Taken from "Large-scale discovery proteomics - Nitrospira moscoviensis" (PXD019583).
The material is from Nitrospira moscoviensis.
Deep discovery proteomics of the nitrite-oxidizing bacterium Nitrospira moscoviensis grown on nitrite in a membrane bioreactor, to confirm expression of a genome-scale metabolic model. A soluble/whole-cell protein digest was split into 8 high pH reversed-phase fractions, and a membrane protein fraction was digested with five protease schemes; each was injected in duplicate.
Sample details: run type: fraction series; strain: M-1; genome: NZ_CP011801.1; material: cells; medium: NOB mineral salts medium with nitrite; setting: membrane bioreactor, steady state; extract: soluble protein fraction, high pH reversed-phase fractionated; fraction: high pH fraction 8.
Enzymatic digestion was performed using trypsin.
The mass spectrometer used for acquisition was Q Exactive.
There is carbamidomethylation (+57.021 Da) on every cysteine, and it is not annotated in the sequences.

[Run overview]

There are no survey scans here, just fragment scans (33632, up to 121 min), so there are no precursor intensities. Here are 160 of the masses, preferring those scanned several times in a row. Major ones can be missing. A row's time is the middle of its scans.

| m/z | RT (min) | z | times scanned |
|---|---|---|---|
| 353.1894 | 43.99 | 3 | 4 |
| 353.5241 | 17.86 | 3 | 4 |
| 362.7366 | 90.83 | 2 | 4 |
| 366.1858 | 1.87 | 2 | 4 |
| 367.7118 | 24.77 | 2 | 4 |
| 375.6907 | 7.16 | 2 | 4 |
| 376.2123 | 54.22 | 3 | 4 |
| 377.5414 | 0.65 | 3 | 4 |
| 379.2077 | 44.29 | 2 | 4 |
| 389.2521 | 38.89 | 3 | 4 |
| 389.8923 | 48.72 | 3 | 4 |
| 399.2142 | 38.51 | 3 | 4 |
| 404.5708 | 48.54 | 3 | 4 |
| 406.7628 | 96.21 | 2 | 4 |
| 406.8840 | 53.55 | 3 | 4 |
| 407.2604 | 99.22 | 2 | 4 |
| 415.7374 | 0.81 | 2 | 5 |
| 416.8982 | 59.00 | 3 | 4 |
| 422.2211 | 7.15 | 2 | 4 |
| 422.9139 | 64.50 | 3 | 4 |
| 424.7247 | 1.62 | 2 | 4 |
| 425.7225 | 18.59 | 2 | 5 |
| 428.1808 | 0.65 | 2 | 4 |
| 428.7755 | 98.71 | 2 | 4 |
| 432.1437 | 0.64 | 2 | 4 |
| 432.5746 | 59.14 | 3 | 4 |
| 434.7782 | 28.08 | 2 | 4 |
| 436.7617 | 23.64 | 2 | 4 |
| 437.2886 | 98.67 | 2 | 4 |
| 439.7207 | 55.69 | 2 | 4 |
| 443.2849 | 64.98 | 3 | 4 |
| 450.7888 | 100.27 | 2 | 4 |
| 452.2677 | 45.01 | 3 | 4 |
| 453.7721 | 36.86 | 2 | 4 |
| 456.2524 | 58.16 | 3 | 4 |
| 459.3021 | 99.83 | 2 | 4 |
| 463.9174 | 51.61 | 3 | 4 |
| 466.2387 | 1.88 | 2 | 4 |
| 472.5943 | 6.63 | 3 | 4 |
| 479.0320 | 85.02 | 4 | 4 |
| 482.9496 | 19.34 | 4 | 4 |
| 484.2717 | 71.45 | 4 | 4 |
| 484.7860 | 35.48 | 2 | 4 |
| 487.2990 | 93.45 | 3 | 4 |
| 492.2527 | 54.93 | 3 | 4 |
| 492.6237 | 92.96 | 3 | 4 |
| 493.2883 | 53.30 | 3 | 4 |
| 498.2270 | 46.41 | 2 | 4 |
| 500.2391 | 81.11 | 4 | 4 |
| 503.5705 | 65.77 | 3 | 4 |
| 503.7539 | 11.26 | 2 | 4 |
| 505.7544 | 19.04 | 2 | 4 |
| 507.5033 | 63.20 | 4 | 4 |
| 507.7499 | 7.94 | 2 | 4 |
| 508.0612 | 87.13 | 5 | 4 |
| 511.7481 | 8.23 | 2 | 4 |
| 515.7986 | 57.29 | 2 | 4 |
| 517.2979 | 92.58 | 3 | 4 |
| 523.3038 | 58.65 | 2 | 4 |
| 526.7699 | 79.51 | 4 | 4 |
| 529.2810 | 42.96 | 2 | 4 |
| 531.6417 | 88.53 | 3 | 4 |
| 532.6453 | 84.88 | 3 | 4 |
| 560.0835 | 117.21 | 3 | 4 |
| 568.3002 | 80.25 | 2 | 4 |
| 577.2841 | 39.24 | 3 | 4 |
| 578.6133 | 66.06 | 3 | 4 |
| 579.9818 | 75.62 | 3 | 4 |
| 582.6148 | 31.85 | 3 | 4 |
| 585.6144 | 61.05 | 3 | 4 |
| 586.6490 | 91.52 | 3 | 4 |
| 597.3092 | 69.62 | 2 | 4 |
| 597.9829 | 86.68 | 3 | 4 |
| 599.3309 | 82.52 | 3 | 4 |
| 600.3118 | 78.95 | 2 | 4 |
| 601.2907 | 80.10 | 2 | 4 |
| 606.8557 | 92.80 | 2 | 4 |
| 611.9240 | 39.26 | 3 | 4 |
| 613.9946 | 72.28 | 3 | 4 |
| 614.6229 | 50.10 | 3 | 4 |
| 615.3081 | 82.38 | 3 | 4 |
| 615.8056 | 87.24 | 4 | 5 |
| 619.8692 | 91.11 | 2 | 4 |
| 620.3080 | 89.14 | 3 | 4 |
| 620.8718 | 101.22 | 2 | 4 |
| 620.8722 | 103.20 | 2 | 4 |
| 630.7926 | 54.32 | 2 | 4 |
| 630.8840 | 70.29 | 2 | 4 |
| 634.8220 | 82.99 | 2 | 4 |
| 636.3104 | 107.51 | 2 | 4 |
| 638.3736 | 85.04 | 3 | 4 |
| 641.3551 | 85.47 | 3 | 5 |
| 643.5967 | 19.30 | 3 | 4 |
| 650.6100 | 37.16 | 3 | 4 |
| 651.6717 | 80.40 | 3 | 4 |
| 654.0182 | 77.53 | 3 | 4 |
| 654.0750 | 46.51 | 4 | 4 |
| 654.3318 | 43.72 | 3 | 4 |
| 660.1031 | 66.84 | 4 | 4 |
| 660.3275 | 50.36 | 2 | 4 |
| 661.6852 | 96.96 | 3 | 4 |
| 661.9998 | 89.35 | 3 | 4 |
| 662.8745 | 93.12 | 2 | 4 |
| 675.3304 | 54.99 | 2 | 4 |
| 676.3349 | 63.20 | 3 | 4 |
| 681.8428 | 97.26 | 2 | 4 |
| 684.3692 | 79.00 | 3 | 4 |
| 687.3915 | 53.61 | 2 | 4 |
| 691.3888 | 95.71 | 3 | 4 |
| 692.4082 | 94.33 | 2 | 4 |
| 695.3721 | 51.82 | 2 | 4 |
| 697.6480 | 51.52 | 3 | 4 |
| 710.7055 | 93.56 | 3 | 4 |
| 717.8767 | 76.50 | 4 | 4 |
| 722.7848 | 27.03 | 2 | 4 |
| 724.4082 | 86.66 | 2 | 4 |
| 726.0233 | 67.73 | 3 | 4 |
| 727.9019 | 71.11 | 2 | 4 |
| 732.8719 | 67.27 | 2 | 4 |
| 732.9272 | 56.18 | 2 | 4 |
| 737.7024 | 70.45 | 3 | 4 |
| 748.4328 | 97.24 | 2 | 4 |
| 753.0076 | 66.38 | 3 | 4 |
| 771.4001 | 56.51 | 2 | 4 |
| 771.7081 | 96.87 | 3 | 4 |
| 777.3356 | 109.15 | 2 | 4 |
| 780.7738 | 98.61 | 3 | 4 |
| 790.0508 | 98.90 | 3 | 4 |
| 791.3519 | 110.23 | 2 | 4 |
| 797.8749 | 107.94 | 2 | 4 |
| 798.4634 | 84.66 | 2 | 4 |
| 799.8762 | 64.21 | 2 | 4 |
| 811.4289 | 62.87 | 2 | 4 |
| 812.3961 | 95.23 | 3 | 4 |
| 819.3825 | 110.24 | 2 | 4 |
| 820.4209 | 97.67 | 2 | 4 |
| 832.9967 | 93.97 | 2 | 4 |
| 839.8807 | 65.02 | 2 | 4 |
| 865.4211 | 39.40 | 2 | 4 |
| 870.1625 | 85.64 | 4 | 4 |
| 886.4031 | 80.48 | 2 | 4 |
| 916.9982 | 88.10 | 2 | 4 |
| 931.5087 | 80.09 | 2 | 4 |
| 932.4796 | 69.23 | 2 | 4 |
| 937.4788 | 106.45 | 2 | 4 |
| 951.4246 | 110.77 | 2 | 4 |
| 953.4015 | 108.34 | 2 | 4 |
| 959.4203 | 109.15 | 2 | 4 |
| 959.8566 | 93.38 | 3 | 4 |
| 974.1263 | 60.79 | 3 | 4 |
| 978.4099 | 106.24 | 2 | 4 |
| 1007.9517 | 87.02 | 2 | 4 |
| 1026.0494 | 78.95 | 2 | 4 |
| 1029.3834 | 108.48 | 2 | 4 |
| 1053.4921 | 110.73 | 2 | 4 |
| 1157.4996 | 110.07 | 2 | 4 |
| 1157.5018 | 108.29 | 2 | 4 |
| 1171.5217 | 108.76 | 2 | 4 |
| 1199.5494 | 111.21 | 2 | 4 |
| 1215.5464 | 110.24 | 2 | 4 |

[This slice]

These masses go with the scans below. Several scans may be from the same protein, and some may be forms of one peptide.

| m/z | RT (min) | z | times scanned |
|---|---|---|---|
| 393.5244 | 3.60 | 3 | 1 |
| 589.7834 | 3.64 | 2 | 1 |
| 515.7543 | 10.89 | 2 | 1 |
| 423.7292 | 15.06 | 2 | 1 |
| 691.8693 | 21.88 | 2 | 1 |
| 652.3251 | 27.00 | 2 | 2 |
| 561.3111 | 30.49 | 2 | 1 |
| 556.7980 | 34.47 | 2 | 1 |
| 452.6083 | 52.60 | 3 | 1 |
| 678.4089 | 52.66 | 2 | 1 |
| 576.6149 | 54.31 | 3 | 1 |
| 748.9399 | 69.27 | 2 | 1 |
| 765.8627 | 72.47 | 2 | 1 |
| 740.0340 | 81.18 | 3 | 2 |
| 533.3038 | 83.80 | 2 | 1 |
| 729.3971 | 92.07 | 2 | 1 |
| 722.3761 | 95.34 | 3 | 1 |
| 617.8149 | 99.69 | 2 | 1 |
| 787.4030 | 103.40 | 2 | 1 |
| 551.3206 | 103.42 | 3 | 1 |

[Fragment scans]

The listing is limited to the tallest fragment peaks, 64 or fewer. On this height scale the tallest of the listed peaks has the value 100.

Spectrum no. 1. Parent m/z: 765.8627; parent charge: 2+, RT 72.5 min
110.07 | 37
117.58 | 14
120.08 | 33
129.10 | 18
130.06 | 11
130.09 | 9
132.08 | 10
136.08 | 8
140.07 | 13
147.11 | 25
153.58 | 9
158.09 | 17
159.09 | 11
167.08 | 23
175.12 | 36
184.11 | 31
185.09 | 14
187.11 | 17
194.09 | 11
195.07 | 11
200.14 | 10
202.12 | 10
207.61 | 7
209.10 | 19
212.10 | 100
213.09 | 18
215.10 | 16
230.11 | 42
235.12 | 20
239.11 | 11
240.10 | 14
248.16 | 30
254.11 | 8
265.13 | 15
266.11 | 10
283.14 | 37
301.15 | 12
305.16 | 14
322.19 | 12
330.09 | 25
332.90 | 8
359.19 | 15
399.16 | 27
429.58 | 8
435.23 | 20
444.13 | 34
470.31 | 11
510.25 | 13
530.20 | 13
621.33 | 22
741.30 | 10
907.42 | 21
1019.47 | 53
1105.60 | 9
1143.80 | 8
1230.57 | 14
Best candidate: QTAPNPWDMIETK [almost certain]
From: Small ribosomal subunit protein bS1 (rpsA, A0A0K2G782)
What each peak is:
110.07 | 37 "?"
117.58 | 14 "?"
120.08 | 33 "?"
129.10 | 18 "y1-H2O"
130.06 | 11 "?"
130.09 | 9 "y1-NH3"
132.08 | 10 "?"
136.08 | 8 "?"
140.07 | 13 "?"
147.11 | 25 "y1"
153.58 | 9 "?"
158.09 | 17 "?"
159.09 | 11 "imm(W)"
167.08 | 23 "?"
175.12 | 36 "?"
184.11 | 31 "?"
185.09 | 14 "?"
187.11 | 17 "?"
194.09 | 11 "?"
195.07 | 11 "?"
200.14 | 10 "?"
202.12 | 10 "a2"
207.61 | 7 "?"
209.10 | 19 "?"
212.10 | 100 "b2-H2O"
213.09 | 18 "b2-NH3"
215.10 | 16 "?"
230.11 | 42 "b2"
235.12 | 20 "?"
239.11 | 11 "?"
240.10 | 14 "?"
248.16 | 30 "y2"
254.11 | 8 "?"
265.13 | 15 "?"
266.11 | 10 "?"
283.14 | 37 "b3-H2O"
301.15 | 12 "b3"
305.16 | 14 "?"
322.19 | 12 "?"
330.09 | 25 "?"
332.90 | 8 "?"
359.19 | 15 "y3-H2O"
399.16 | 27 "internal PWD"
429.58 | 8 "?"
435.23 | 20 "?"
444.13 | 34 "?"
470.31 | 11 "?"
510.25 | 13 "y8^2"
530.20 | 13 "?"
621.33 | 22 "y5"
741.30 | 10 "internal PNPWDM"
907.42 | 21 "?"
1019.47 | 53 "y8"
1105.60 | 9 "?"
1143.80 | 8 "?"
1230.57 | 14 "y10"

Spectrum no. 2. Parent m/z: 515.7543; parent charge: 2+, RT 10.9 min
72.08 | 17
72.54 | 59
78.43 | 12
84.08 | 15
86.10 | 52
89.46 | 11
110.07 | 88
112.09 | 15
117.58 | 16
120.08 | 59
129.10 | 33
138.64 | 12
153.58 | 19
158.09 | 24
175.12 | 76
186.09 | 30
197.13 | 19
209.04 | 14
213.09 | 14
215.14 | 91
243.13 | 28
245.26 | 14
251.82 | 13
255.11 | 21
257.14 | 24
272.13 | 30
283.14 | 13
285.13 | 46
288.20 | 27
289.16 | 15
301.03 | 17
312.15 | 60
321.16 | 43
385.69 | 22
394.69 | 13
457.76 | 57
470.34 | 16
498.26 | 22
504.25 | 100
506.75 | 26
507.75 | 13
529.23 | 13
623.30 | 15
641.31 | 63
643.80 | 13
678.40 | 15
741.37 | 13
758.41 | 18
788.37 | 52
Best candidate: EIFHTNNR [almost certain]
From: Purine catabolism protein PucG (pucG, A0A0K2G960)
What each peak is:
72.08 | 17 "?"
72.54 | 59 "?"
78.43 | 12 "?"
84.08 | 15 "?"
86.10 | 52 "imm(L/I)"
89.46 | 11 "?"
110.07 | 88 "imm(H)"
112.09 | 15 "imm(R-NH3)"
117.58 | 16 "?"
120.08 | 59 "imm(F)"
129.10 | 33 "?"
138.64 | 12 "?"
153.58 | 19 "?"
158.09 | 24 "y1-NH3"
175.12 | 76 "y1"
186.09 | 30 "?"
197.13 | 19 "?"
209.04 | 14 "?"
213.09 | 14 "?"
215.14 | 91 "a2"
243.13 | 28 "b2"
245.26 | 14 "?"
251.82 | 13 "?"
255.11 | 21 "?"
257.14 | 24 "internal FH-CO"
272.13 | 30 "y2-NH3"
283.14 | 13 "?"
285.13 | 46 "internal FH"
288.20 | 27 "?"
289.16 | 15 "y2"
301.03 | 17 "?"
312.15 | 60 "y5-H2O^2"
321.16 | 43 "y5^2"
385.69 | 22 "y6-H2O^2"
394.69 | 13 "y6^2"
457.76 | 57 "?"
470.34 | 16 "?"
498.26 | 22 "?"
504.25 | 100 "y4"
506.75 | 26 "prec-H2O^2"
507.75 | 13 "?"
529.23 | 13 "?"
623.30 | 15 "y5-H2O"
641.31 | 63 "y5"
643.80 | 13 "?"
678.40 | 15 "?"
741.37 | 13 "?"
758.41 | 18 "?"
788.37 | 52 "y6"

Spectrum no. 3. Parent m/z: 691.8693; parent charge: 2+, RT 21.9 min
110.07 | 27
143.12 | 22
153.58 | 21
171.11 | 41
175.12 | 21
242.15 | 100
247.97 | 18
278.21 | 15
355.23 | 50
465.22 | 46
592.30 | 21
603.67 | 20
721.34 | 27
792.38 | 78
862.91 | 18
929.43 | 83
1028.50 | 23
Best candidate: AVALVHAETSTGAR [almost certain]
From: Purine catabolism protein PucG (pucG, A0A0K2G960)
What each peak is:
110.07 | 27 "imm(H)"
143.12 | 22 "a2"
153.58 | 21 "?"
171.11 | 41 "b2"
175.12 | 21 "y1"
242.15 | 100 "b3"
247.97 | 18 "?"
278.21 | 15 "?"
355.23 | 50 "b4"
465.22 | 46 "y9^2"
592.30 | 21 "y6"
603.67 | 20 "?"
721.34 | 27 "y7"
792.38 | 78 "y8"
862.91 | 18 "?"
929.43 | 83 "y9"
1028.50 | 23 "y10"

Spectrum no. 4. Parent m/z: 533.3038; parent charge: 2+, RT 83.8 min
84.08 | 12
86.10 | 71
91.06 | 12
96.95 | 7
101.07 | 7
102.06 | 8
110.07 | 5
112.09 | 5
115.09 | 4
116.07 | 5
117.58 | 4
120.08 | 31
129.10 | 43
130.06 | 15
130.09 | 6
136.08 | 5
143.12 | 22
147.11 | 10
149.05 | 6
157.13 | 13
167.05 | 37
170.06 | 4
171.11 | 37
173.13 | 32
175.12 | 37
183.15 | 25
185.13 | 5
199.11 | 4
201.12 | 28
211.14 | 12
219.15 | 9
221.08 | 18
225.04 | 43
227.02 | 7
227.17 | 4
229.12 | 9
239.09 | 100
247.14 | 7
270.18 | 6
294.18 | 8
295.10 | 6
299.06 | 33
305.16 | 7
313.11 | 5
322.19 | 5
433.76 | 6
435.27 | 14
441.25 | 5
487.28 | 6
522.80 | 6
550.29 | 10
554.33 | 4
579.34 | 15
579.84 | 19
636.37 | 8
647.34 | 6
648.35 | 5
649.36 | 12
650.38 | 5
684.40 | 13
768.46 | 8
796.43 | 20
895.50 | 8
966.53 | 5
Best candidate: VAVFVDLFR [almost certain]
From: histidine kinase (NITMOv2_2702, A0A0K2GDT8)
What each peak is:
84.08 | 12 "?"
86.10 | 71 "imm(L/I)"
91.06 | 12 "?"
96.95 | 7 "?"
101.07 | 7 "?"
102.06 | 8 "?"
110.07 | 5 "?"
112.09 | 5 "imm(R-NH3)"
115.09 | 4 "?"
116.07 | 5 "?"
117.58 | 4 "?"
120.08 | 31 "imm(F)"
129.10 | 43 "?"
130.06 | 15 "?"
130.09 | 6 "?"
136.08 | 5 "?"
143.12 | 22 "a2"
147.11 | 10 "?"
149.05 | 6 "?"
157.13 | 13 "?"
167.05 | 37 "?"
170.06 | 4 "?"
171.11 | 37 "b2"
173.13 | 32 "?"
175.12 | 37 "y1"
183.15 | 25 "?"
185.13 | 5 "?"
199.11 | 4 "?"
201.12 | 28 "?"
211.14 | 12 "?"
219.15 | 9 "?"
221.08 | 18 "?"
225.04 | 43 "?"
227.02 | 7 "?"
227.17 | 4 "?"
229.12 | 9 "?"
239.09 | 100 "?"
247.14 | 7 "?"
270.18 | 6 "b3"
294.18 | 8 "?"
295.10 | 6 "?"
299.06 | 33 "?"
305.16 | 7 "y2-NH3"
313.11 | 5 "?"
322.19 | 5 "y2"
433.76 | 6 "?"
435.27 | 14 "y3"
441.25 | 5 "?"
487.28 | 6 "?"
522.80 | 6 "?"
550.29 | 10 "y4"
554.33 | 4 "?"
579.34 | 15 "?"
579.84 | 19 "?"
636.37 | 8 "?"
647.34 | 6 "?"
648.35 | 5 "?"
649.36 | 12 "y5"
650.38 | 5 "?"
684.40 | 13 "?"
768.46 | 8 "?"
796.43 | 20 "y6"
895.50 | 8 "y7"
966.53 | 5 "y8"

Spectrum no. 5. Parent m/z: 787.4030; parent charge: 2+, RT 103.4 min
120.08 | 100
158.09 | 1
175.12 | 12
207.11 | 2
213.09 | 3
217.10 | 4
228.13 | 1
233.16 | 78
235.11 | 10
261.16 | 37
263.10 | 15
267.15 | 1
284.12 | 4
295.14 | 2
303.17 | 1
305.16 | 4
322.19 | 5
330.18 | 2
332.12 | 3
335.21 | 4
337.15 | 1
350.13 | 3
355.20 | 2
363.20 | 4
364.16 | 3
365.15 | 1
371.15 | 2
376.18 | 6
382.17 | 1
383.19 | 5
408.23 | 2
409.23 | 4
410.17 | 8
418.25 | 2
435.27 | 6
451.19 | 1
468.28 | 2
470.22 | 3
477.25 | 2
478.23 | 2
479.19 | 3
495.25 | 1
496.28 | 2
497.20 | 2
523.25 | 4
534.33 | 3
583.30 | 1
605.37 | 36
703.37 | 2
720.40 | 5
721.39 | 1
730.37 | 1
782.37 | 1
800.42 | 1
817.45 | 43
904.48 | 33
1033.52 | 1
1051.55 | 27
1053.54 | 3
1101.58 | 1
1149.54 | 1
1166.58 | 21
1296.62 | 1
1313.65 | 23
Best candidate: FLFDFSPDAVIFR [almost certain]
From: CRISPR-associated protein Cas7/Cst2/DevR (devR, A0A0K2GBH8)
What each peak is:
120.08 | 100 "imm(F)"
158.09 | 1 "y1-NH3"
175.12 | 12 "y1"
207.11 | 2 "internal FS-CO"
213.09 | 3 "internal PD"
217.10 | 4 "internal FS-H2O"
228.13 | 1 "?"
233.16 | 78 "a2"
235.11 | 10 "internal FS"
261.16 | 37 "b2"
263.10 | 15 "internal FD"
267.15 | 1 "?"
284.12 | 4 "internal PDA"
295.14 | 2 "?"
303.17 | 1 "?"
305.16 | 4 "y2-NH3"
322.19 | 5 "y2"
330.18 | 2 "?"
332.12 | 3 "internal DFS-H2O"
335.21 | 4 "?"
337.15 | 1 "?"
350.13 | 3 "internal DFS"
355.20 | 2 "?"
363.20 | 4 "?"
364.16 | 3 "?"
365.15 | 1 "?"
371.15 | 2 "internal SPDA"
376.18 | 6 "internal LFD"
382.17 | 1 "?"
383.19 | 5 "internal PDAV"
408.23 | 2 "b3"
409.23 | 4 "y7^2"
410.17 | 8 "internal FDF"
418.25 | 2 "y3-NH3"
435.27 | 6 "y3"
451.19 | 1 "?"
468.28 | 2 "?"
470.22 | 3 "?"
477.25 | 2 "?"
478.23 | 2 "?"
479.19 | 3 "?"
495.25 | 1 "a4"
496.28 | 2 "internal PDAVI"
497.20 | 2 "internal FDFS"
523.25 | 4 "b4"
534.33 | 3 "y4"
583.30 | 1 "?"
605.37 | 36 "y5"
703.37 | 2 "y6-NH3"
720.40 | 5 "y6"
721.39 | 1 "?"
730.37 | 1 "?"
782.37 | 1 "?"
800.42 | 1 "y7-NH3"
817.45 | 43 "y7"
904.48 | 33 "y8"
1033.52 | 1 "?"
1051.55 | 27 "y9"
1053.54 | 3 "?"
1101.58 | 1 "?"
1149.54 | 1 "?"
1166.58 | 21 "y10"
1296.62 | 1 "y11-NH3"
1313.65 | 23 "y11"

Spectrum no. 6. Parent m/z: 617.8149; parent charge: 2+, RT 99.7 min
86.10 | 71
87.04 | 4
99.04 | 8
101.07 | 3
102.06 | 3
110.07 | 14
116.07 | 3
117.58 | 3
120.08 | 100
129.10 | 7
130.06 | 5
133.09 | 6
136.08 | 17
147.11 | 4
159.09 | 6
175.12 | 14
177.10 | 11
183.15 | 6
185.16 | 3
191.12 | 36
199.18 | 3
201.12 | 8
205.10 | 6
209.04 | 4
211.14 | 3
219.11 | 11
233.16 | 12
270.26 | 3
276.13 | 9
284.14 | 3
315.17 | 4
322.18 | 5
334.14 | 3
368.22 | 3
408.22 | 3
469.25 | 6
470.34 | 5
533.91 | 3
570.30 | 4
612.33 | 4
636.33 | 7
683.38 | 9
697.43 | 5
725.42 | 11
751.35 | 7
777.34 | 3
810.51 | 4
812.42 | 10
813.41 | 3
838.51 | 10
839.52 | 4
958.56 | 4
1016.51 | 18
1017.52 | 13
Best candidate: AFGFELTFFR [almost certain]
From: AttH domain-containing protein (NITMOv2_0465, A0A0K2G7H1)
What each peak is:
86.10 | 71 "imm(L/I)"
87.04 | 4 "?"
99.04 | 8 "?"
101.07 | 3 "?"
102.06 | 3 "imm(E)"
110.07 | 14 "?"
116.07 | 3 "?"
117.58 | 3 "?"
120.08 | 100 "imm(F)"
129.10 | 7 "?"
130.06 | 5 "?"
133.09 | 6 "?"
136.08 | 17 "?"
147.11 | 4 "?"
159.09 | 6 "?"
175.12 | 14 "y1"
177.10 | 11 "internal FG-CO"
183.15 | 6 "?"
185.16 | 3 "?"
191.12 | 36 "a2"
199.18 | 3 "?"
201.12 | 8 "?"
205.10 | 6 "internal FG"
209.04 | 4 "?"
211.14 | 3 "?"
219.11 | 11 "b2"
233.16 | 12 "?"
270.26 | 3 "?"
276.13 | 9 "b3"
284.14 | 3 "?"
315.17 | 4 "?"
322.18 | 5 "y2"
334.14 | 3 "internal GFE"
368.22 | 3 "?"
408.22 | 3 "?"
469.25 | 6 "y3"
470.34 | 5 "?"
533.91 | 3 "?"
570.30 | 4 "y4"
612.33 | 4 "?"
636.33 | 7 "?"
683.38 | 9 "y5"
697.43 | 5 "?"
725.42 | 11 "?"
751.35 | 7 "?"
777.34 | 3 "?"
810.51 | 4 "?"
812.42 | 10 "y6"
813.41 | 3 "?"
838.51 | 10 "?"
839.52 | 4 "?"
958.56 | 4 "?"
1016.51 | 18 "y8"
1017.52 | 13 "?"

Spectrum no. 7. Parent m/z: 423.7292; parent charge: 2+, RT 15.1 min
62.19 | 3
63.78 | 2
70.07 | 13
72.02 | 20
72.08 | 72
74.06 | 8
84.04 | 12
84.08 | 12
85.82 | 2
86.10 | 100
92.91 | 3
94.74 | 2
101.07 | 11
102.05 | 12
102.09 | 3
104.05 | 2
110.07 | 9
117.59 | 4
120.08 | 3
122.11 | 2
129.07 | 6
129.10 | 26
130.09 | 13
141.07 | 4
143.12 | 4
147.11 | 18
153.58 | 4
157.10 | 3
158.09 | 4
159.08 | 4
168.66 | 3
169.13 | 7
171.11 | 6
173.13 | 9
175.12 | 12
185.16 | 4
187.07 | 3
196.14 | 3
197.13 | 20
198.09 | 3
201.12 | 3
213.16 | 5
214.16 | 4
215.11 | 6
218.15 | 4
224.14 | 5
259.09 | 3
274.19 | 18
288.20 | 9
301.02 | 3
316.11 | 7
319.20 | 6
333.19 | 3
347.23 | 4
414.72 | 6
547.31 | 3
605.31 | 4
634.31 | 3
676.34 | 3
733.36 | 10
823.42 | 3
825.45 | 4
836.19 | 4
Best candidate: LGEEVTAK [almost certain]
From: Small ribosomal subunit protein bS1 (rpsA, A0A0K2G782)
What each peak is:
62.19 | 3 "?"
63.78 | 2 "?"
70.07 | 13 "?"
72.02 | 20 "?"
72.08 | 72 "imm(V)"
74.06 | 8 "imm(T)"
84.04 | 12 "imm(E-H2O)"
84.08 | 12 "imm(K-NH3)"
85.82 | 2 "?"
86.10 | 100 "imm(L/I)"
92.91 | 3 "?"
94.74 | 2 "?"
101.07 | 11 "?"
102.05 | 12 "imm(E)"
102.09 | 3 "?"
104.05 | 2 "?"
110.07 | 9 "?"
117.59 | 4 "?"
120.08 | 3 "?"
122.11 | 2 "?"
129.07 | 6 "?"
129.10 | 26 "y1-H2O"
130.09 | 13 "y1-NH3"
141.07 | 4 "?"
143.12 | 4 "a2"
147.11 | 18 "y1"
153.58 | 4 "?"
157.10 | 3 "?"
158.09 | 4 "?"
159.08 | 4 "internal GE-CO"
168.66 | 3 "?"
169.13 | 7 "?"
171.11 | 6 "b2"
173.13 | 9 "?"
175.12 | 12 "?"
185.16 | 4 "?"
187.07 | 3 "internal GE"
196.14 | 3 "?"
197.13 | 20 "?"
198.09 | 3 "?"
201.12 | 3 "y2-NH3"
213.16 | 5 "?"
214.16 | 4 "?"
215.11 | 6 "?"
218.15 | 4 "y2"
224.14 | 5 "?"
259.09 | 3 "internal EE"
274.19 | 18 "?"
288.20 | 9 "?"
301.02 | 3 "?"
316.11 | 7 "internal GEE"
319.20 | 6 "y3"
333.19 | 3 "?"
347.23 | 4 "?"
414.72 | 6 "prec-H2O^2"
547.31 | 3 "y5"
605.31 | 4 "?"
634.31 | 3 "?"
676.34 | 3 "y6"
733.36 | 10 "y7"
823.42 | 3 "?"
825.45 | 4 "?"
836.19 | 4 "?"

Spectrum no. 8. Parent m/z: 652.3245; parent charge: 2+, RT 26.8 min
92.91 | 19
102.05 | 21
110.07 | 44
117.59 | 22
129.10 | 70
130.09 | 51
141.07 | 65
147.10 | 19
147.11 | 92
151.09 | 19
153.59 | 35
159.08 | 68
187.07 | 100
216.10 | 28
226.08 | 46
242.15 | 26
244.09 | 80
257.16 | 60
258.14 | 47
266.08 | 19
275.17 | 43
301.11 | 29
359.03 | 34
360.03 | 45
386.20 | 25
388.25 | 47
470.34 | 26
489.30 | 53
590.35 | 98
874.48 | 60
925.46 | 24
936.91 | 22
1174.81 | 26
Best candidate: GENEGNITTLQK [almost certain]
From: CRISPR-associated protein Cas7/Cst2/DevR (devR, A0A0K2GBH8)
What each peak is:
92.91 | 19 "?"
102.05 | 21 "imm(E)"
110.07 | 44 "?"
117.59 | 22 "?"
129.10 | 70 "y1-H2O"
130.09 | 51 "y1-NH3"
141.07 | 65 "?"
147.10 | 19 "?"
147.11 | 92 "y1"
151.09 | 19 "?"
153.59 | 35 "?"
159.08 | 68 "a2"
187.07 | 100 "b2"
216.10 | 28 "internal EN-CO"
226.08 | 46 "internal EN-H2O"
242.15 | 26 "internal LQ"
244.09 | 80 "internal EN"
257.16 | 60 "y2-H2O"
258.14 | 47 "y2-NH3"
266.08 | 19 "?"
275.17 | 43 "y2"
301.11 | 29 "b3"
359.03 | 34 "?"
360.03 | 45 "?"
386.20 | 25 "internal GNIT"
388.25 | 47 "y3"
470.34 | 26 "?"
489.30 | 53 "y4"
590.35 | 98 "y5"
874.48 | 60 "y8"
925.46 | 24 "?"
936.91 | 22 "?"
1174.81 | 26 "?"

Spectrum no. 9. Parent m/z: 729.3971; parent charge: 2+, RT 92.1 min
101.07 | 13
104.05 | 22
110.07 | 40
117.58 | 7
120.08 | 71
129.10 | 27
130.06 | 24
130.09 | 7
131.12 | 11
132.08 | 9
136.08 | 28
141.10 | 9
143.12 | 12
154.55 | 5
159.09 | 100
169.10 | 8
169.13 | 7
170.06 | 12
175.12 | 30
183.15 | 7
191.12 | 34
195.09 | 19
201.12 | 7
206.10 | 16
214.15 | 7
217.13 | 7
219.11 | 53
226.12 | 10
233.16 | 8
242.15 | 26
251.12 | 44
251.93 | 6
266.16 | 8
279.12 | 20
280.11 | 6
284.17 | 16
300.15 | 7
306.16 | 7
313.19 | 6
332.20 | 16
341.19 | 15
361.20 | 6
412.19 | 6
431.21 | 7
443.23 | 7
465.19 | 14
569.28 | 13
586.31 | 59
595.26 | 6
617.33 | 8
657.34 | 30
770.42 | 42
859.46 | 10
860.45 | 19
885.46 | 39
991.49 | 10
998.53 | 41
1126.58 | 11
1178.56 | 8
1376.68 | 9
Best candidate: AFLQLDLAPGAWR [almost certain]
From: Photosynthesis system II assembly factor Ycf48/Hcf136-like domain-containing protein (NITMOv2_1373, A0A0K2GA26)
What each peak is:
101.07 | 13 "imm(Q)"
104.05 | 22 "?"
110.07 | 40 "?"
117.58 | 7 "?"
120.08 | 71 "imm(F)"
129.10 | 27 "?"
130.06 | 24 "?"
130.09 | 7 "?"
131.12 | 11 "?"
132.08 | 9 "?"
136.08 | 28 "?"
141.10 | 9 "internal AP-CO"
143.12 | 12 "?"
154.55 | 5 "?"
159.09 | 100 "imm(W)"
169.10 | 8 "internal AP"
169.13 | 7 "?"
170.06 | 12 "?"
175.12 | 30 "y1"
183.15 | 7 "?"
191.12 | 34 "a2"
195.09 | 19 "?"
201.12 | 7 "?"
206.10 | 16 "?"
214.15 | 7 "internal LQ-CO"
217.13 | 7 "?"
219.11 | 53 "b2"
226.12 | 10 "internal APG"
233.16 | 8 "?"
242.15 | 26 "internal LQ"
251.12 | 44 "?"
251.93 | 6 "?"
266.16 | 8 "?"
279.12 | 20 "?"
280.11 | 6 "?"
284.17 | 16 "?"
300.15 | 7 "internal DLA"
306.16 | 7 "?"
313.19 | 6 "?"
332.20 | 16 "b3"
341.19 | 15 "?"
361.20 | 6 "y2"
412.19 | 6 "?"
431.21 | 7 "?"
443.23 | 7 "y8^2"
465.19 | 14 "?"
569.28 | 13 "y5-NH3"
586.31 | 59 "y5"
595.26 | 6 "?"
617.33 | 8 "?"
657.34 | 30 "y6"
770.42 | 42 "y7"
859.46 | 10 "?"
860.45 | 19 "?"
885.46 | 39 "y8"
991.49 | 10 "?"
998.53 | 41 "y9"
1126.58 | 11 "?"
1178.56 | 8 "?"
1376.68 | 9 "?"

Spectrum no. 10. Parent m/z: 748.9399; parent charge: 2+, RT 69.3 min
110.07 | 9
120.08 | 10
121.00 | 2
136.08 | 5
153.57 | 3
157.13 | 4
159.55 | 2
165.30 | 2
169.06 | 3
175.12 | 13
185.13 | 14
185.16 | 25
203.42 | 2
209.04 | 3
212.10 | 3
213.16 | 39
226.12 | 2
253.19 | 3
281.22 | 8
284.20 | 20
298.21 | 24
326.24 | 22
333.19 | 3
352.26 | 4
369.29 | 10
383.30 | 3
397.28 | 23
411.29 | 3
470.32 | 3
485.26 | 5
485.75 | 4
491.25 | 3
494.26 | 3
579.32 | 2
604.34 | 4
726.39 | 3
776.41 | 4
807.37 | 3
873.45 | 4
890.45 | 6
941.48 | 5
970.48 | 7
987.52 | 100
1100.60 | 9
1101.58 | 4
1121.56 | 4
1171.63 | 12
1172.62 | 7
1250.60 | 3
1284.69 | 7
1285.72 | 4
Best candidate: IVIALPNTALSASAR [almost certain]
From: N-acetylmuramoyl-L-alanine amidase (NITMOv2_3464, A0A0K2GFY4)
What each peak is:
110.07 | 9 "?"
120.08 | 10 "?"
121.00 | 2 "?"
136.08 | 5 "?"
153.57 | 3 "?"
157.13 | 4 "internal IA-CO"
159.55 | 2 "?"
165.30 | 2 "?"
169.06 | 3 "?"
175.12 | 13 "y1"
185.13 | 14 "internal IA"
185.16 | 25 "a2"
203.42 | 2 "?"
209.04 | 3 "?"
212.10 | 3 "internal PN"
213.16 | 39 "b2"
226.12 | 2 "?"
253.19 | 3 "?"
281.22 | 8 "?"
284.20 | 20 "internal VIA"
298.21 | 24 "internal IAL"
326.24 | 22 "b3"
333.19 | 3 "y3"
352.26 | 4 "?"
369.29 | 10 "a4"
383.30 | 3 "?"
397.28 | 23 "b4"
411.29 | 3 "?"
470.32 | 3 "?"
485.26 | 5 "y10-H2O^2"
485.75 | 4 "y10-NH3^2"
491.25 | 3 "y5"
494.26 | 3 "y10^2"
579.32 | 2 "?"
604.34 | 4 "y6"
726.39 | 3 "?"
776.41 | 4 "?"
807.37 | 3 "?"
873.45 | 4 "y9-NH3"
890.45 | 6 "y9"
941.48 | 5 "?"
970.48 | 7 "y10-NH3"
987.52 | 100 "y10"
1100.60 | 9 "y11"
1101.58 | 4 "?"
1121.56 | 4 "?"
1171.63 | 12 "y12"
1172.62 | 7 "?"
1250.60 | 3 "?"
1284.69 | 7 "?"
1285.72 | 4 "?"

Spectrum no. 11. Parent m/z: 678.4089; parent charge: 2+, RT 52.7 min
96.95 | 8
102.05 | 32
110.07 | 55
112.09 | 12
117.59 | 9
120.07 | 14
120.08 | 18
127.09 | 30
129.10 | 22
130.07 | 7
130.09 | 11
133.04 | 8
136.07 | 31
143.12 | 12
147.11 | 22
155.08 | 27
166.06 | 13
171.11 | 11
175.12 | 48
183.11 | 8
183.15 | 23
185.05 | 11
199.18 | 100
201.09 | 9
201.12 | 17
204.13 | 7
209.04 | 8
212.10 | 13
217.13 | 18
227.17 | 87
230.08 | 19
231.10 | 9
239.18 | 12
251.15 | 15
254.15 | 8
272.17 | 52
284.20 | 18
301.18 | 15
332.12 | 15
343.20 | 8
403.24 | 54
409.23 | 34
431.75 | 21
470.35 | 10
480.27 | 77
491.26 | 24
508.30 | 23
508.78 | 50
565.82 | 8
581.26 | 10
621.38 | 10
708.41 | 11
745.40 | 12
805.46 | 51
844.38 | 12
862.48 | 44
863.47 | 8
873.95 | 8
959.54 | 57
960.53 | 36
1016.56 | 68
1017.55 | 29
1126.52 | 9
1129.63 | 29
Best candidate: LLLGPGPSLVHPR [almost certain]
From: Purine catabolism protein PucG (pucG, A0A0K2G960)
What each peak is:
96.95 | 8 "?"
102.05 | 32 "?"
110.07 | 55 "imm(H)"
112.09 | 12 "imm(R-NH3)"
117.59 | 9 "?"
120.07 | 14 "?"
120.08 | 18 "?"
127.09 | 30 "internal GP-CO"
129.10 | 22 "?"
130.07 | 7 "?"
130.09 | 11 "?"
133.04 | 8 "?"
136.07 | 31 "?"
143.12 | 12 "internal LG-CO"
147.11 | 22 "?"
155.08 | 27 "internal GP"
166.06 | 13 "?"
171.11 | 11 "internal LG"
175.12 | 48 "y1"
183.11 | 8 "internal SL-H2O"
183.15 | 23 "?"
185.05 | 11 "?"
199.18 | 100 "a2"
201.09 | 9 "?"
201.12 | 17 "internal SL"
204.13 | 7 "?"
209.04 | 8 "?"
212.10 | 13 "internal GPG"
217.13 | 18 "?"
227.17 | 87 "b2"
230.08 | 19 "?"
231.10 | 9 "?"
239.18 | 12 "?"
251.15 | 15 "?"
254.15 | 8 "?"
272.17 | 52 "y2"
284.20 | 18 "internal LLG"
301.18 | 15 "?"
332.12 | 15 "?"
343.20 | 8 "?"
403.24 | 54 "y7^2"
409.23 | 34 "y3"
431.75 | 21 "y8^2"
470.35 | 10 "?"
480.27 | 77 "y9^2"
491.26 | 24 "?"
508.30 | 23 "y4"
508.78 | 50 "y10^2"
565.82 | 8 "?"
581.26 | 10 "?"
621.38 | 10 "y5"
708.41 | 11 "y6"
745.40 | 12 "?"
805.46 | 51 "y7"
844.38 | 12 "?"
862.48 | 44 "y8"
863.47 | 8 "?"
873.95 | 8 "?"
959.54 | 57 "y9"
960.53 | 36 "?"
1016.56 | 68 "y10"
1017.55 | 29 "?"
1126.52 | 9 "?"
1129.63 | 29 "y11"

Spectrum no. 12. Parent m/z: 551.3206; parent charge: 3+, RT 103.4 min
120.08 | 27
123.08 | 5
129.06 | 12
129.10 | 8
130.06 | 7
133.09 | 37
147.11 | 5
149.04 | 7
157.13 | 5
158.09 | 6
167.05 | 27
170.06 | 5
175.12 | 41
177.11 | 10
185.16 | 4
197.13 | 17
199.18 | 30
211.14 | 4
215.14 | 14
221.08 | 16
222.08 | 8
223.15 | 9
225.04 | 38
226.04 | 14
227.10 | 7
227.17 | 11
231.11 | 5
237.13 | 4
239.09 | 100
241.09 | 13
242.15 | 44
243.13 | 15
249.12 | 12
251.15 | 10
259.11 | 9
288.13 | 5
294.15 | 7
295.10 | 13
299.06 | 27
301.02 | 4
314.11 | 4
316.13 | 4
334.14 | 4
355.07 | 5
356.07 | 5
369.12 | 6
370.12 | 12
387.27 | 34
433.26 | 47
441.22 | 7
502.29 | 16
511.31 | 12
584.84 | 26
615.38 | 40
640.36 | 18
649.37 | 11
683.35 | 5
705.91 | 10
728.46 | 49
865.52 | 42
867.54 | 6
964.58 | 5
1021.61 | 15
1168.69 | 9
Best candidate: GALLEFGVHLLDLVR [almost certain]
From: Putative Oxidoreductase, GFO/IDH/MOCA family (NITMOv2_2240, A0A0K2GCG9)
What each peak is:
120.08 | 27 "imm(F)"
123.08 | 5 "?"
129.06 | 12 "b2"
129.10 | 8 "?"
130.06 | 7 "?"
133.09 | 37 "?"
147.11 | 5 "?"
149.04 | 7 "?"
157.13 | 5 "?"
158.09 | 6 "y1-NH3"
167.05 | 27 "?"
170.06 | 5 "?"
175.12 | 41 "y1"
177.11 | 10 "?"
185.16 | 4 "?"
197.13 | 17 "?"
199.18 | 30 "internal LL-CO"
211.14 | 4 "?"
215.14 | 14 "internal LE-CO"
221.08 | 16 "?"
222.08 | 8 "?"
223.15 | 9 "internal HL-CO"
225.04 | 38 "?"
226.04 | 14 "?"
227.10 | 7 "?"
227.17 | 11 "internal LL"
231.11 | 5 "?"
237.13 | 4 "internal VH"
239.09 | 100 "?"
241.09 | 13 "?"
242.15 | 44 "b3"
243.13 | 15 "internal LE"
249.12 | 12 "?"
251.15 | 10 "internal HL"
259.11 | 9 "?"
288.13 | 5 "?"
294.15 | 7 "internal GVH"
295.10 | 13 "?"
299.06 | 27 "?"
301.02 | 4 "?"
314.11 | 4 "?"
316.13 | 4 "internal EFG-H2O"
334.14 | 4 "internal EFG"
355.07 | 5 "?"
356.07 | 5 "?"
369.12 | 6 "?"
370.12 | 12 "?"
387.27 | 34 "y3"
433.26 | 47 "y7^2"
441.22 | 7 "internal FGVH"
502.29 | 16 "y4"
511.31 | 12 "y9^2"
584.84 | 26 "y10^2"
615.38 | 40 "y5"
640.36 | 18 "y11-H2O^2"
649.37 | 11 "y11^2"
683.35 | 5 "?"
705.91 | 10 "y12^2"
728.46 | 49 "y6"
865.52 | 42 "y7"
867.54 | 6 "?"
964.58 | 5 "y8"
1021.61 | 15 "y9"
1168.69 | 9 "y10"

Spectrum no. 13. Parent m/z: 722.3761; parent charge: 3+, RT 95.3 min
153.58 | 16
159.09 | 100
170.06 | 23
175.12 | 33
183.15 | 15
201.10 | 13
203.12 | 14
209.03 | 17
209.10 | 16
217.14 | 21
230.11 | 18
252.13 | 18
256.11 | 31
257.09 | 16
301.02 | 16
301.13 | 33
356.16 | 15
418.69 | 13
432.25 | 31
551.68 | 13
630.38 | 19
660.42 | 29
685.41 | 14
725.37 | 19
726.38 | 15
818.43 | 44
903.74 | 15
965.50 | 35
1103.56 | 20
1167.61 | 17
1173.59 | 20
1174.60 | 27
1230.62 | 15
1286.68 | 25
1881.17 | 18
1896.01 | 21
Best candidate: WSVTQLYLAHFAVTDVTGR via the M+1 peak [highly likely]
From: AttH domain-containing protein (NITMOv2_0465, A0A0K2G7H1)
What each peak is:
153.58 | 16 "?"
159.09 | 100 "imm(W)"
170.06 | 23 "?"
175.12 | 33 "y1"
183.15 | 15 "?"
201.10 | 13 "?"
203.12 | 14 "?"
209.03 | 17 "?"
209.10 | 16 "internal AH"
217.14 | 21 "?"
230.11 | 18 "internal TQ"
252.13 | 18 "?"
256.11 | 31 "b2-H2O"
257.09 | 16 "?"
301.02 | 16 "?"
301.13 | 33 "?"
356.16 | 15 "?"
418.69 | 13 "?"
432.25 | 31 "y4"
551.68 | 13 "?"
630.38 | 19 "?"
660.42 | 29 "?"
685.41 | 14 "?"
725.37 | 19 "y13^2"
726.38 | 15 "?"
818.43 | 44 "y8"
903.74 | 15 "?"
965.50 | 35 "y9"
1103.56 | 20 "?"
1167.61 | 17 "?"
1173.59 | 20 "y11"
1174.60 | 27 "?"
1230.62 | 15 "?"
1286.68 | 25 "y12"
1881.17 | 18 "?"
1896.01 | 21 "?"

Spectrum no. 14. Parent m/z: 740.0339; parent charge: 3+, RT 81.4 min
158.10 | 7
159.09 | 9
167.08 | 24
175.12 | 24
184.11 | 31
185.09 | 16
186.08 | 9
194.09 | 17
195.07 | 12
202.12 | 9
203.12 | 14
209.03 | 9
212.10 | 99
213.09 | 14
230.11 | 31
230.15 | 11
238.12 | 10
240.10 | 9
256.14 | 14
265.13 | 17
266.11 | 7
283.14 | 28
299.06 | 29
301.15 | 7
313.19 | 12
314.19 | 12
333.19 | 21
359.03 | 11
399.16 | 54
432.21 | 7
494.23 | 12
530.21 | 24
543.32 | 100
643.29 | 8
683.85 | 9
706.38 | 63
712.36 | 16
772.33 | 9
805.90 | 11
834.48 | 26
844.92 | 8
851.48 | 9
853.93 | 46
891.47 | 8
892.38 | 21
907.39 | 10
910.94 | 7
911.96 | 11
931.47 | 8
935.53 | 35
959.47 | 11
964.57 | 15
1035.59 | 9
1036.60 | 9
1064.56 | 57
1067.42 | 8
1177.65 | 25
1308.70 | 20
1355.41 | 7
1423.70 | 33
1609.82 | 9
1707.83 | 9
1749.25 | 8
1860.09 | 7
Compared with scan 1, this peptide measures about 687.37 Da heavier. The peaks in common include scan 1's b2 and b3. Moved by the same mass, divided by the ion's charge: scan 1's y1 to 834.48 (y7 here), y2 to 935.53 (y8 here), y5 to 1308.70 (y11 here), y8^2 to 853.93 (y14^2 here).
Best candidate: QTAPNPWDMIETKYPIGTR [almost certain]
From: Small ribosomal subunit protein bS1 (rpsA, A0A0K2G782)
What each peak is:
158.10 | 7 "?"
159.09 | 9 "imm(W)"
167.08 | 24 "?"
175.12 | 24 "y1"
184.11 | 31 "?"
185.09 | 16 "?"
186.08 | 9 "?"
194.09 | 17 "?"
195.07 | 12 "?"
202.12 | 9 "a2"
203.12 | 14 "?"
209.03 | 9 "?"
212.10 | 99 "b2-H2O"
213.09 | 14 "b2-NH3"
230.11 | 31 "b2"
230.15 | 11 "internal TK"
238.12 | 10 "?"
240.10 | 9 "?"
256.14 | 14 "?"
265.13 | 17 "?"
266.11 | 7 "?"
283.14 | 28 "b3-H2O"
299.06 | 29 "?"
301.15 | 7 "b3"
313.19 | 12 "?"
314.19 | 12 "?"
333.19 | 21 "y3"
359.03 | 11 "?"
399.16 | 54 "internal PWD"
432.21 | 7 "?"
494.23 | 12 "b5-H2O"
530.21 | 24 "internal PWDM"
543.32 | 100 "y5"
643.29 | 8 "?"
683.85 | 9 "?"
706.38 | 63 "y6"
712.36 | 16 "y12^2"
772.33 | 9 "internal PWDMIE"
805.90 | 11 "?"
834.48 | 26 "y7"
844.92 | 8 "y14-H2O^2"
851.48 | 9 "?"
853.93 | 46 "y14^2"
891.47 | 8 "?"
892.38 | 21 "b8-H2O"
907.39 | 10 "?"
910.94 | 7 "y15^2"
911.96 | 11 "?"
931.47 | 8 "?"
935.53 | 35 "y8"
959.47 | 11 "y16^2"
964.57 | 15 "?"
1035.59 | 9 "?"
1036.60 | 9 "?"
1064.56 | 57 "y9"
1067.42 | 8 "?"
1177.65 | 25 "y10"
1308.70 | 20 "y11"
1355.41 | 7 "?"
1423.70 | 33 "y12"
1609.82 | 9 "?"
1707.83 | 9 "?"
1749.25 | 8 "?"
1860.09 | 7 "?"

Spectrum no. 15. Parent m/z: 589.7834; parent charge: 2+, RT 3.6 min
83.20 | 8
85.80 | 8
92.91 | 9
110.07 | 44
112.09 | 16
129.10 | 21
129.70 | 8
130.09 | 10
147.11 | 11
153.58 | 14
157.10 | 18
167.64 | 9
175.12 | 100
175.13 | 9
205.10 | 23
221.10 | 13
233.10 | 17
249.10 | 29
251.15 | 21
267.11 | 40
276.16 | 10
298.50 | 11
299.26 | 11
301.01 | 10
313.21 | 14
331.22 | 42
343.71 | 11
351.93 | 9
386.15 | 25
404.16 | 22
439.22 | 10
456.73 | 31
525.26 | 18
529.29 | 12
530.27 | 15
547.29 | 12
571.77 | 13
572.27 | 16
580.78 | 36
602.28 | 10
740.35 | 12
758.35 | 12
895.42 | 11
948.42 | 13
Best candidate: EHHLDTDRR [almost certain]
From: Small ribosomal subunit protein bS1 (rpsA, A0A0K2G782)
What each peak is:
83.20 | 8 "?"
85.80 | 8 "?"
92.91 | 9 "?"
110.07 | 44 "imm(H)"
112.09 | 16 "imm(R-NH3)"
129.10 | 21 "?"
129.70 | 8 "?"
130.09 | 10 "?"
147.11 | 11 "?"
153.58 | 14 "?"
157.10 | 18 "?"
167.64 | 9 "?"
175.12 | 100 "y1"
175.13 | 9 "?"
205.10 | 23 "?"
221.10 | 13 "?"
233.10 | 17 "?"
249.10 | 29 "b2-H2O"
251.15 | 21 "internal HL"
267.11 | 40 "b2"
276.16 | 10 "?"
298.50 | 11 "?"
299.26 | 11 "?"
301.01 | 10 "?"
313.21 | 14 "y2-H2O"
331.22 | 42 "y2"
343.71 | 11 "?"
351.93 | 9 "?"
386.15 | 25 "b3-H2O"
404.16 | 22 "b3"
439.22 | 10 "?"
456.73 | 31 "y7^2"
525.26 | 18 "y8^2"
529.29 | 12 "y4-H2O"
530.27 | 15 "y4-NH3"
547.29 | 12 "y4"
571.77 | 13 "?"
572.27 | 16 "?"
580.78 | 36 "prec-H2O^2"
602.28 | 10 "?"
740.35 | 12 "?"
758.35 | 12 "?"
895.42 | 11 "y7-NH3"
948.42 | 13 "?"

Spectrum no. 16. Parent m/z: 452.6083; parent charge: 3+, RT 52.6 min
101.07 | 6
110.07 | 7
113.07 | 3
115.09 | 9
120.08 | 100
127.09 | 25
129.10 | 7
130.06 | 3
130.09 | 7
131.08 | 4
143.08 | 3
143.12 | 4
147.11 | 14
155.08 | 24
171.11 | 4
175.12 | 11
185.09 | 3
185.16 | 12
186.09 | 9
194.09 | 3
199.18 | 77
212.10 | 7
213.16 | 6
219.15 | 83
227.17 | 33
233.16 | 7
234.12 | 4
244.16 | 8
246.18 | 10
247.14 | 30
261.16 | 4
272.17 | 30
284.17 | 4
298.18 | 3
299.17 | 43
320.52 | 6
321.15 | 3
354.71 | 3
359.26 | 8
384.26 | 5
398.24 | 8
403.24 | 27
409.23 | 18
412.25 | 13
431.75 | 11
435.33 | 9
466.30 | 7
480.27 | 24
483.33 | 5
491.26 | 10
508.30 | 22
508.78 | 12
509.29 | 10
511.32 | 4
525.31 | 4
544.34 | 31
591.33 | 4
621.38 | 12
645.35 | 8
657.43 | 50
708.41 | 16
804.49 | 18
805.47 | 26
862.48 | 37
The same neutral mass as scan 11, in a different charge state and at about the same time. The peaks in common include that scan's y5, y6, y7, y7^2, y8, y8^2, y9^2 and y10^2.
Best candidate: LLLGPGPSLVHPR [almost certain]
From: Purine catabolism protein PucG (pucG, A0A0K2G960)
What each peak is:
101.07 | 6 "?"
110.07 | 7 "imm(H)"
113.07 | 3 "?"
115.09 | 9 "?"
120.08 | 100 "?"
127.09 | 25 "?"
129.10 | 7 "?"
130.06 | 3 "?"
130.09 | 7 "?"
131.08 | 4 "?"
143.08 | 3 "?"
143.12 | 4 "?"
147.11 | 14 "?"
155.08 | 24 "?"
171.11 | 4 "?"
175.12 | 11 "y1"
185.09 | 3 "?"
185.16 | 12 "?"
186.09 | 9 "?"
194.09 | 3 "?"
199.18 | 77 "a2"
212.10 | 7 "internal GPG"
213.16 | 6 "?"
219.15 | 83 "?"
227.17 | 33 "b2"
233.16 | 7 "?"
234.12 | 4 "?"
244.16 | 8 "?"
246.18 | 10 "?"
247.14 | 30 "?"
261.16 | 4 "?"
272.17 | 30 "y2"
284.17 | 4 "?"
298.18 | 3 "internal PSL"
299.17 | 43 "?"
320.52 | 6 "?"
321.15 | 3 "?"
354.71 | 3 "y6^2"
359.26 | 8 "?"
384.26 | 5 "?"
398.24 | 8 "?"
403.24 | 27 "y7^2"
409.23 | 18 "y3"
412.25 | 13 "?"
431.75 | 11 "y8^2"
435.33 | 9 "?"
466.30 | 7 "?"
480.27 | 24 "y9^2"
483.33 | 5 "?"
491.26 | 10 "?"
508.30 | 22 "y4"
508.78 | 12 "y10^2"
509.29 | 10 "?"
511.32 | 4 "?"
525.31 | 4 "?"
544.34 | 31 "?"
591.33 | 4 "?"
621.38 | 12 "y5"
645.35 | 8 "?"
657.43 | 50 "?"
708.41 | 16 "y6"
804.49 | 18 "?"
805.47 | 26 "y7"
862.48 | 37 "y8"

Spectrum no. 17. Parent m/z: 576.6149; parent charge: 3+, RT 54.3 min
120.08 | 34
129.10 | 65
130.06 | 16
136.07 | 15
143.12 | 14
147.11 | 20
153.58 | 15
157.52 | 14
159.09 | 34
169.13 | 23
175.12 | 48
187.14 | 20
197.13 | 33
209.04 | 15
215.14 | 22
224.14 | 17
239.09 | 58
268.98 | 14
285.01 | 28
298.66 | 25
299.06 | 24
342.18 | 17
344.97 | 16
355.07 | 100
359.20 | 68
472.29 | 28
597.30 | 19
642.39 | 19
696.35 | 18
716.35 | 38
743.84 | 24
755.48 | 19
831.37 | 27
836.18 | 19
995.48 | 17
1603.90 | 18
Best candidate: QLTRDPWDDEIPSR [highly likely]
From: Small ribosomal subunit protein bS1 (rpsA, A0A0K2G782)
What each peak is:
120.08 | 34 "?"
129.10 | 65 "?"
130.06 | 16 "?"
136.07 | 15 "?"
143.12 | 14 "?"
147.11 | 20 "?"
153.58 | 15 "?"
157.52 | 14 "?"
159.09 | 34 "imm(W)"
169.13 | 23 "?"
175.12 | 48 "y1"
187.14 | 20 "?"
197.13 | 33 "?"
209.04 | 15 "?"
215.14 | 22 "?"
224.14 | 17 "b2-H2O"
239.09 | 58 "?"
268.98 | 14 "?"
285.01 | 28 "?"
298.66 | 25 "b5-H2O^2"
299.06 | 24 "?"
342.18 | 17 "y3-NH3"
344.97 | 16 "?"
355.07 | 100 "?"
359.20 | 68 "y3"
472.29 | 28 "y4"
597.30 | 19 "b5-NH3"
642.39 | 19 "?"
696.35 | 18 "?"
716.35 | 38 "y6"
743.84 | 24 "y12^2"
755.48 | 19 "?"
831.37 | 27 "y7"
836.18 | 19 "?"
995.48 | 17 "?"
1603.90 | 18 "?"

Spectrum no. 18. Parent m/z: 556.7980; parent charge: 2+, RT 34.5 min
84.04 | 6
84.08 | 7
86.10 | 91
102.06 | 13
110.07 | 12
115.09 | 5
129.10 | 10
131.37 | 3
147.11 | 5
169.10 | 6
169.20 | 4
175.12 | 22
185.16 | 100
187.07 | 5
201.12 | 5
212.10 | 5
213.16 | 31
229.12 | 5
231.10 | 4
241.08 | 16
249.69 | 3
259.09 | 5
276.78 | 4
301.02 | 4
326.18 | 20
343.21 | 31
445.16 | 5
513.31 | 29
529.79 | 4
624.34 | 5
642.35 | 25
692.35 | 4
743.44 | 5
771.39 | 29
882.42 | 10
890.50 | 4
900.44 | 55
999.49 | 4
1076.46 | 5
Best candidate: LVEEEGLPAR [almost certain]
From: Purine catabolism protein PucG (pucG, A0A0K2G960)
What each peak is:
84.04 | 6 "imm(E-H2O)"
84.08 | 7 "?"
86.10 | 91 "imm(L/I)"
102.06 | 13 "imm(E)"
110.07 | 12 "?"
115.09 | 5 "?"
129.10 | 10 "?"
131.37 | 3 "?"
147.11 | 5 "?"
169.10 | 6 "internal PA"
169.20 | 4 "?"
175.12 | 22 "y1"
185.16 | 100 "a2"
187.07 | 5 "internal EG"
201.12 | 5 "internal VE-CO"
212.10 | 5 "?"
213.16 | 31 "b2"
229.12 | 5 "internal VE"
231.10 | 4 "internal EE-CO"
241.08 | 16 "internal EE-H2O"
249.69 | 3 "?"
259.09 | 5 "internal EE"
276.78 | 4 "?"
301.02 | 4 "?"
326.18 | 20 "y3-NH3"
343.21 | 31 "y3"
445.16 | 5 "?"
513.31 | 29 "y5"
529.79 | 4 "?"
624.34 | 5 "y6-H2O"
642.35 | 25 "y6"
692.35 | 4 "?"
743.44 | 5 "?"
771.39 | 29 "y7"
882.42 | 10 "?"
890.50 | 4 "?"
900.44 | 55 "y8"
999.49 | 4 "?"
1076.46 | 5 "?"

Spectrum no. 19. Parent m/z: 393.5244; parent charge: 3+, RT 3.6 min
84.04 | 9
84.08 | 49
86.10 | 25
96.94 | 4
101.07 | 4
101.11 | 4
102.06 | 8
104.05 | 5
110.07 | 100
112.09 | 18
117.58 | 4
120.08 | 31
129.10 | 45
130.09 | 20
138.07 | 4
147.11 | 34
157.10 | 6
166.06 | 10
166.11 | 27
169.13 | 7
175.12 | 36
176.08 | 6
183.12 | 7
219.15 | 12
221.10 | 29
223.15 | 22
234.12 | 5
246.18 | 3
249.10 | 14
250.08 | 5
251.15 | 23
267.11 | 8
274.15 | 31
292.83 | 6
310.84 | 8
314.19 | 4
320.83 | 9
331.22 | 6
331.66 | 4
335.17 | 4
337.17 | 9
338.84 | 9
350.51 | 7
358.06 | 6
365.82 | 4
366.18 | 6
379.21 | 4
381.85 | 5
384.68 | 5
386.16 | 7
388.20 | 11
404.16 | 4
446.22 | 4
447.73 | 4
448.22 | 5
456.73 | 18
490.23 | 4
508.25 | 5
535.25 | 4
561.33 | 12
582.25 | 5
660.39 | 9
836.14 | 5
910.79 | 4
Same neutral mass as scan 15, at another charge and at about the same time. The peaks in common include scan 15's b2, b3, y1, y2 and y7^2.
Best candidate: EHHLDTDRR [almost certain]
From: Small ribosomal subunit protein bS1 (rpsA, A0A0K2G782)
What each peak is:
84.04 | 9 "imm(E-H2O)"
84.08 | 49 "?"
86.10 | 25 "imm(L/I)"
96.94 | 4 "?"
101.07 | 4 "?"
101.11 | 4 "?"
102.06 | 8 "a1"
104.05 | 5 "?"
110.07 | 100 "imm(H)"
112.09 | 18 "imm(R-NH3)"
117.58 | 4 "?"
120.08 | 31 "?"
129.10 | 45 "?"
130.09 | 20 "?"
138.07 | 4 "?"
147.11 | 34 "?"
157.10 | 6 "?"
166.06 | 10 "?"
166.11 | 27 "y2^2"
169.13 | 7 "?"
175.12 | 36 "y1"
176.08 | 6 "?"
183.12 | 7 "?"
219.15 | 12 "?"
221.10 | 29 "?"
223.15 | 22 "?"
234.12 | 5 "?"
246.18 | 3 "?"
249.10 | 14 "b2-H2O"
250.08 | 5 "?"
251.15 | 23 "?"
267.11 | 8 "b2"
274.15 | 31 "y4^2"
292.83 | 6 "?"
310.84 | 8 "?"
314.19 | 4 "y2-NH3"
320.83 | 9 "?"
331.22 | 6 "y2"
331.66 | 4 "y5^2"
335.17 | 4 "?"
337.17 | 9 "?"
338.84 | 9 "?"
350.51 | 7 "y8^3"
358.06 | 6 "?"
365.82 | 4 "?"
366.18 | 6 "internal HLD"
379.21 | 4 "?"
381.85 | 5 "?"
384.68 | 5 "?"
386.16 | 7 "b3-H2O"
388.20 | 11 "y6^2"
404.16 | 4 "b3"
446.22 | 4 "?"
447.73 | 4 "y7-H2O^2"
448.22 | 5 "y7-NH3^2"
456.73 | 18 "y7^2"
490.23 | 4 "?"
508.25 | 5 "?"
535.25 | 4 "?"
561.33 | 12 "?"
582.25 | 5 "?"
660.39 | 9 "?"
836.14 | 5 "?"
910.79 | 4 "?"

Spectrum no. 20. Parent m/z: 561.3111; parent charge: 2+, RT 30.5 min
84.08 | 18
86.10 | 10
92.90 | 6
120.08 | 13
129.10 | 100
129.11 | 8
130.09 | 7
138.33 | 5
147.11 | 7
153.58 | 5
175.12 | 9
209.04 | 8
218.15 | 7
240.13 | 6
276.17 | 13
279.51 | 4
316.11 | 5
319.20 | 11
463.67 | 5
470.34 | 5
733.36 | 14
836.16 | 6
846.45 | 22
Compared with scan 7, this peptide measures about 275.16 Da heavier. Recurring here: scan 7's y1, y2, y3 and y7.
Best candidate: FKLGEEVTAK [almost certain]
From: Small ribosomal subunit protein bS1 (rpsA, A0A0K2G782)
What each peak is:
84.08 | 18 "imm(K-NH3)"
86.10 | 10 "imm(L/I)"
92.90 | 6 "?"
120.08 | 13 "imm(F)"
129.10 | 100 "y1-H2O"
129.11 | 8 "?"
130.09 | 7 "y1-NH3"
138.33 | 5 "?"
147.11 | 7 "y1"
153.58 | 5 "?"
175.12 | 9 "?"
209.04 | 8 "?"
218.15 | 7 "y2"
240.13 | 6 "?"
276.17 | 13 "b2"
279.51 | 4 "?"
316.11 | 5 "internal GEE"
319.20 | 11 "y3"
463.67 | 5 "?"
470.34 | 5 "?"
733.36 | 14 "y7"
836.16 | 6 "?"
846.45 | 22 "y8"

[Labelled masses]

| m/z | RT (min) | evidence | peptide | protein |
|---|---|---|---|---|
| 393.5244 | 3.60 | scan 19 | EHHLDTDRR | rpsA |
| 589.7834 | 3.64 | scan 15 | EHHLDTDRR | rpsA |
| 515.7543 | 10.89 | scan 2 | EIFHTNNR | pucG |
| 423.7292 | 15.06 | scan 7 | LGEEVTAK | rpsA |
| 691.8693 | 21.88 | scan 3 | AVALVHAETSTGAR | pucG |
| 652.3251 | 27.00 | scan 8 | GENEGNITTLQK | devR |
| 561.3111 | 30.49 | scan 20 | FKLGEEVTAK | rpsA |
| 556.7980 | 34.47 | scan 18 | LVEEEGLPAR | pucG |
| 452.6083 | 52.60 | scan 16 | LLLGPGPSLVHPR | pucG |
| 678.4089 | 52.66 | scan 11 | LLLGPGPSLVHPR | pucG |
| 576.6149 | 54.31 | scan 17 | QLTRDPWDDEIPSR | rpsA |
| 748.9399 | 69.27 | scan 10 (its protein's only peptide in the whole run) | IVIALPNTALSASAR | N-acetylmuramoyl-L-alanine amidase (A0A0K2GFY4) (rests on one peptide) |
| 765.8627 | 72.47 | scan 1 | QTAPNPWDMIETK | rpsA |
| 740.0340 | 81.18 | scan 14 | QTAPNPWDMIETKYPIGTR | rpsA |
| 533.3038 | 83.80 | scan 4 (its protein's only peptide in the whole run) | VAVFVDLFR | histidine kinase (A0A0K2GDT8) (rests on one peptide) |
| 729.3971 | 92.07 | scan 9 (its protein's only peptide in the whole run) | AFLQLDLAPGAWR | Photosynthesis system II assembly factor Ycf48/Hcf136-like domain-containing protein (A0A0K2GA26) (rests on one peptide) |
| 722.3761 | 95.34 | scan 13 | WSVTQLYLAHFAVTDVTGR via the M+1 peak | AttH domain-containing protein (A0A0K2G7H1) |
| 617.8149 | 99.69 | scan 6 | AFGFELTFFR | AttH domain-containing protein (A0A0K2G7H1) |
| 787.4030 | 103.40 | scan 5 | FLFDFSPDAVIFR | devR |
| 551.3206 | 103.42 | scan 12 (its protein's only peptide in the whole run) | GALLEFGVHLLDLVR | Putative Oxidoreductase, GFO/IDH/MOCA family (A0A0K2GCG9) (rests on one peptide) |

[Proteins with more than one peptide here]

- Scans 1, 7, 14, 15, 17, 19 and 20: 6 peptides of Small ribosomal subunit protein bS1 (rpsA, A0A0K2G782). These scans cover residues 356-374, 443-456, 504-513 and 530-538 of its 569 residues.
- Scans 2, 3, 11, 16 and 18: 4 peptides of Purine catabolism protein PucG (pucG, A0A0K2G960). These scans cover residues 10-22, 52-59, 137-150 and 263-272 of its 398 residues.
- Scans 5 and 8: 2 peptides of CRISPR-associated protein Cas7/Cst2/DevR (devR, A0A0K2GBH8). These scans cover residues 21-32 and 218-230 of its 314 residues.
- Scans 6 and 13: 2 peptides of AttH domain-containing protein (NITMOv2_0465, A0A0K2G7H1). These scans cover residues 90-99 and 114-132 of its 394 residues.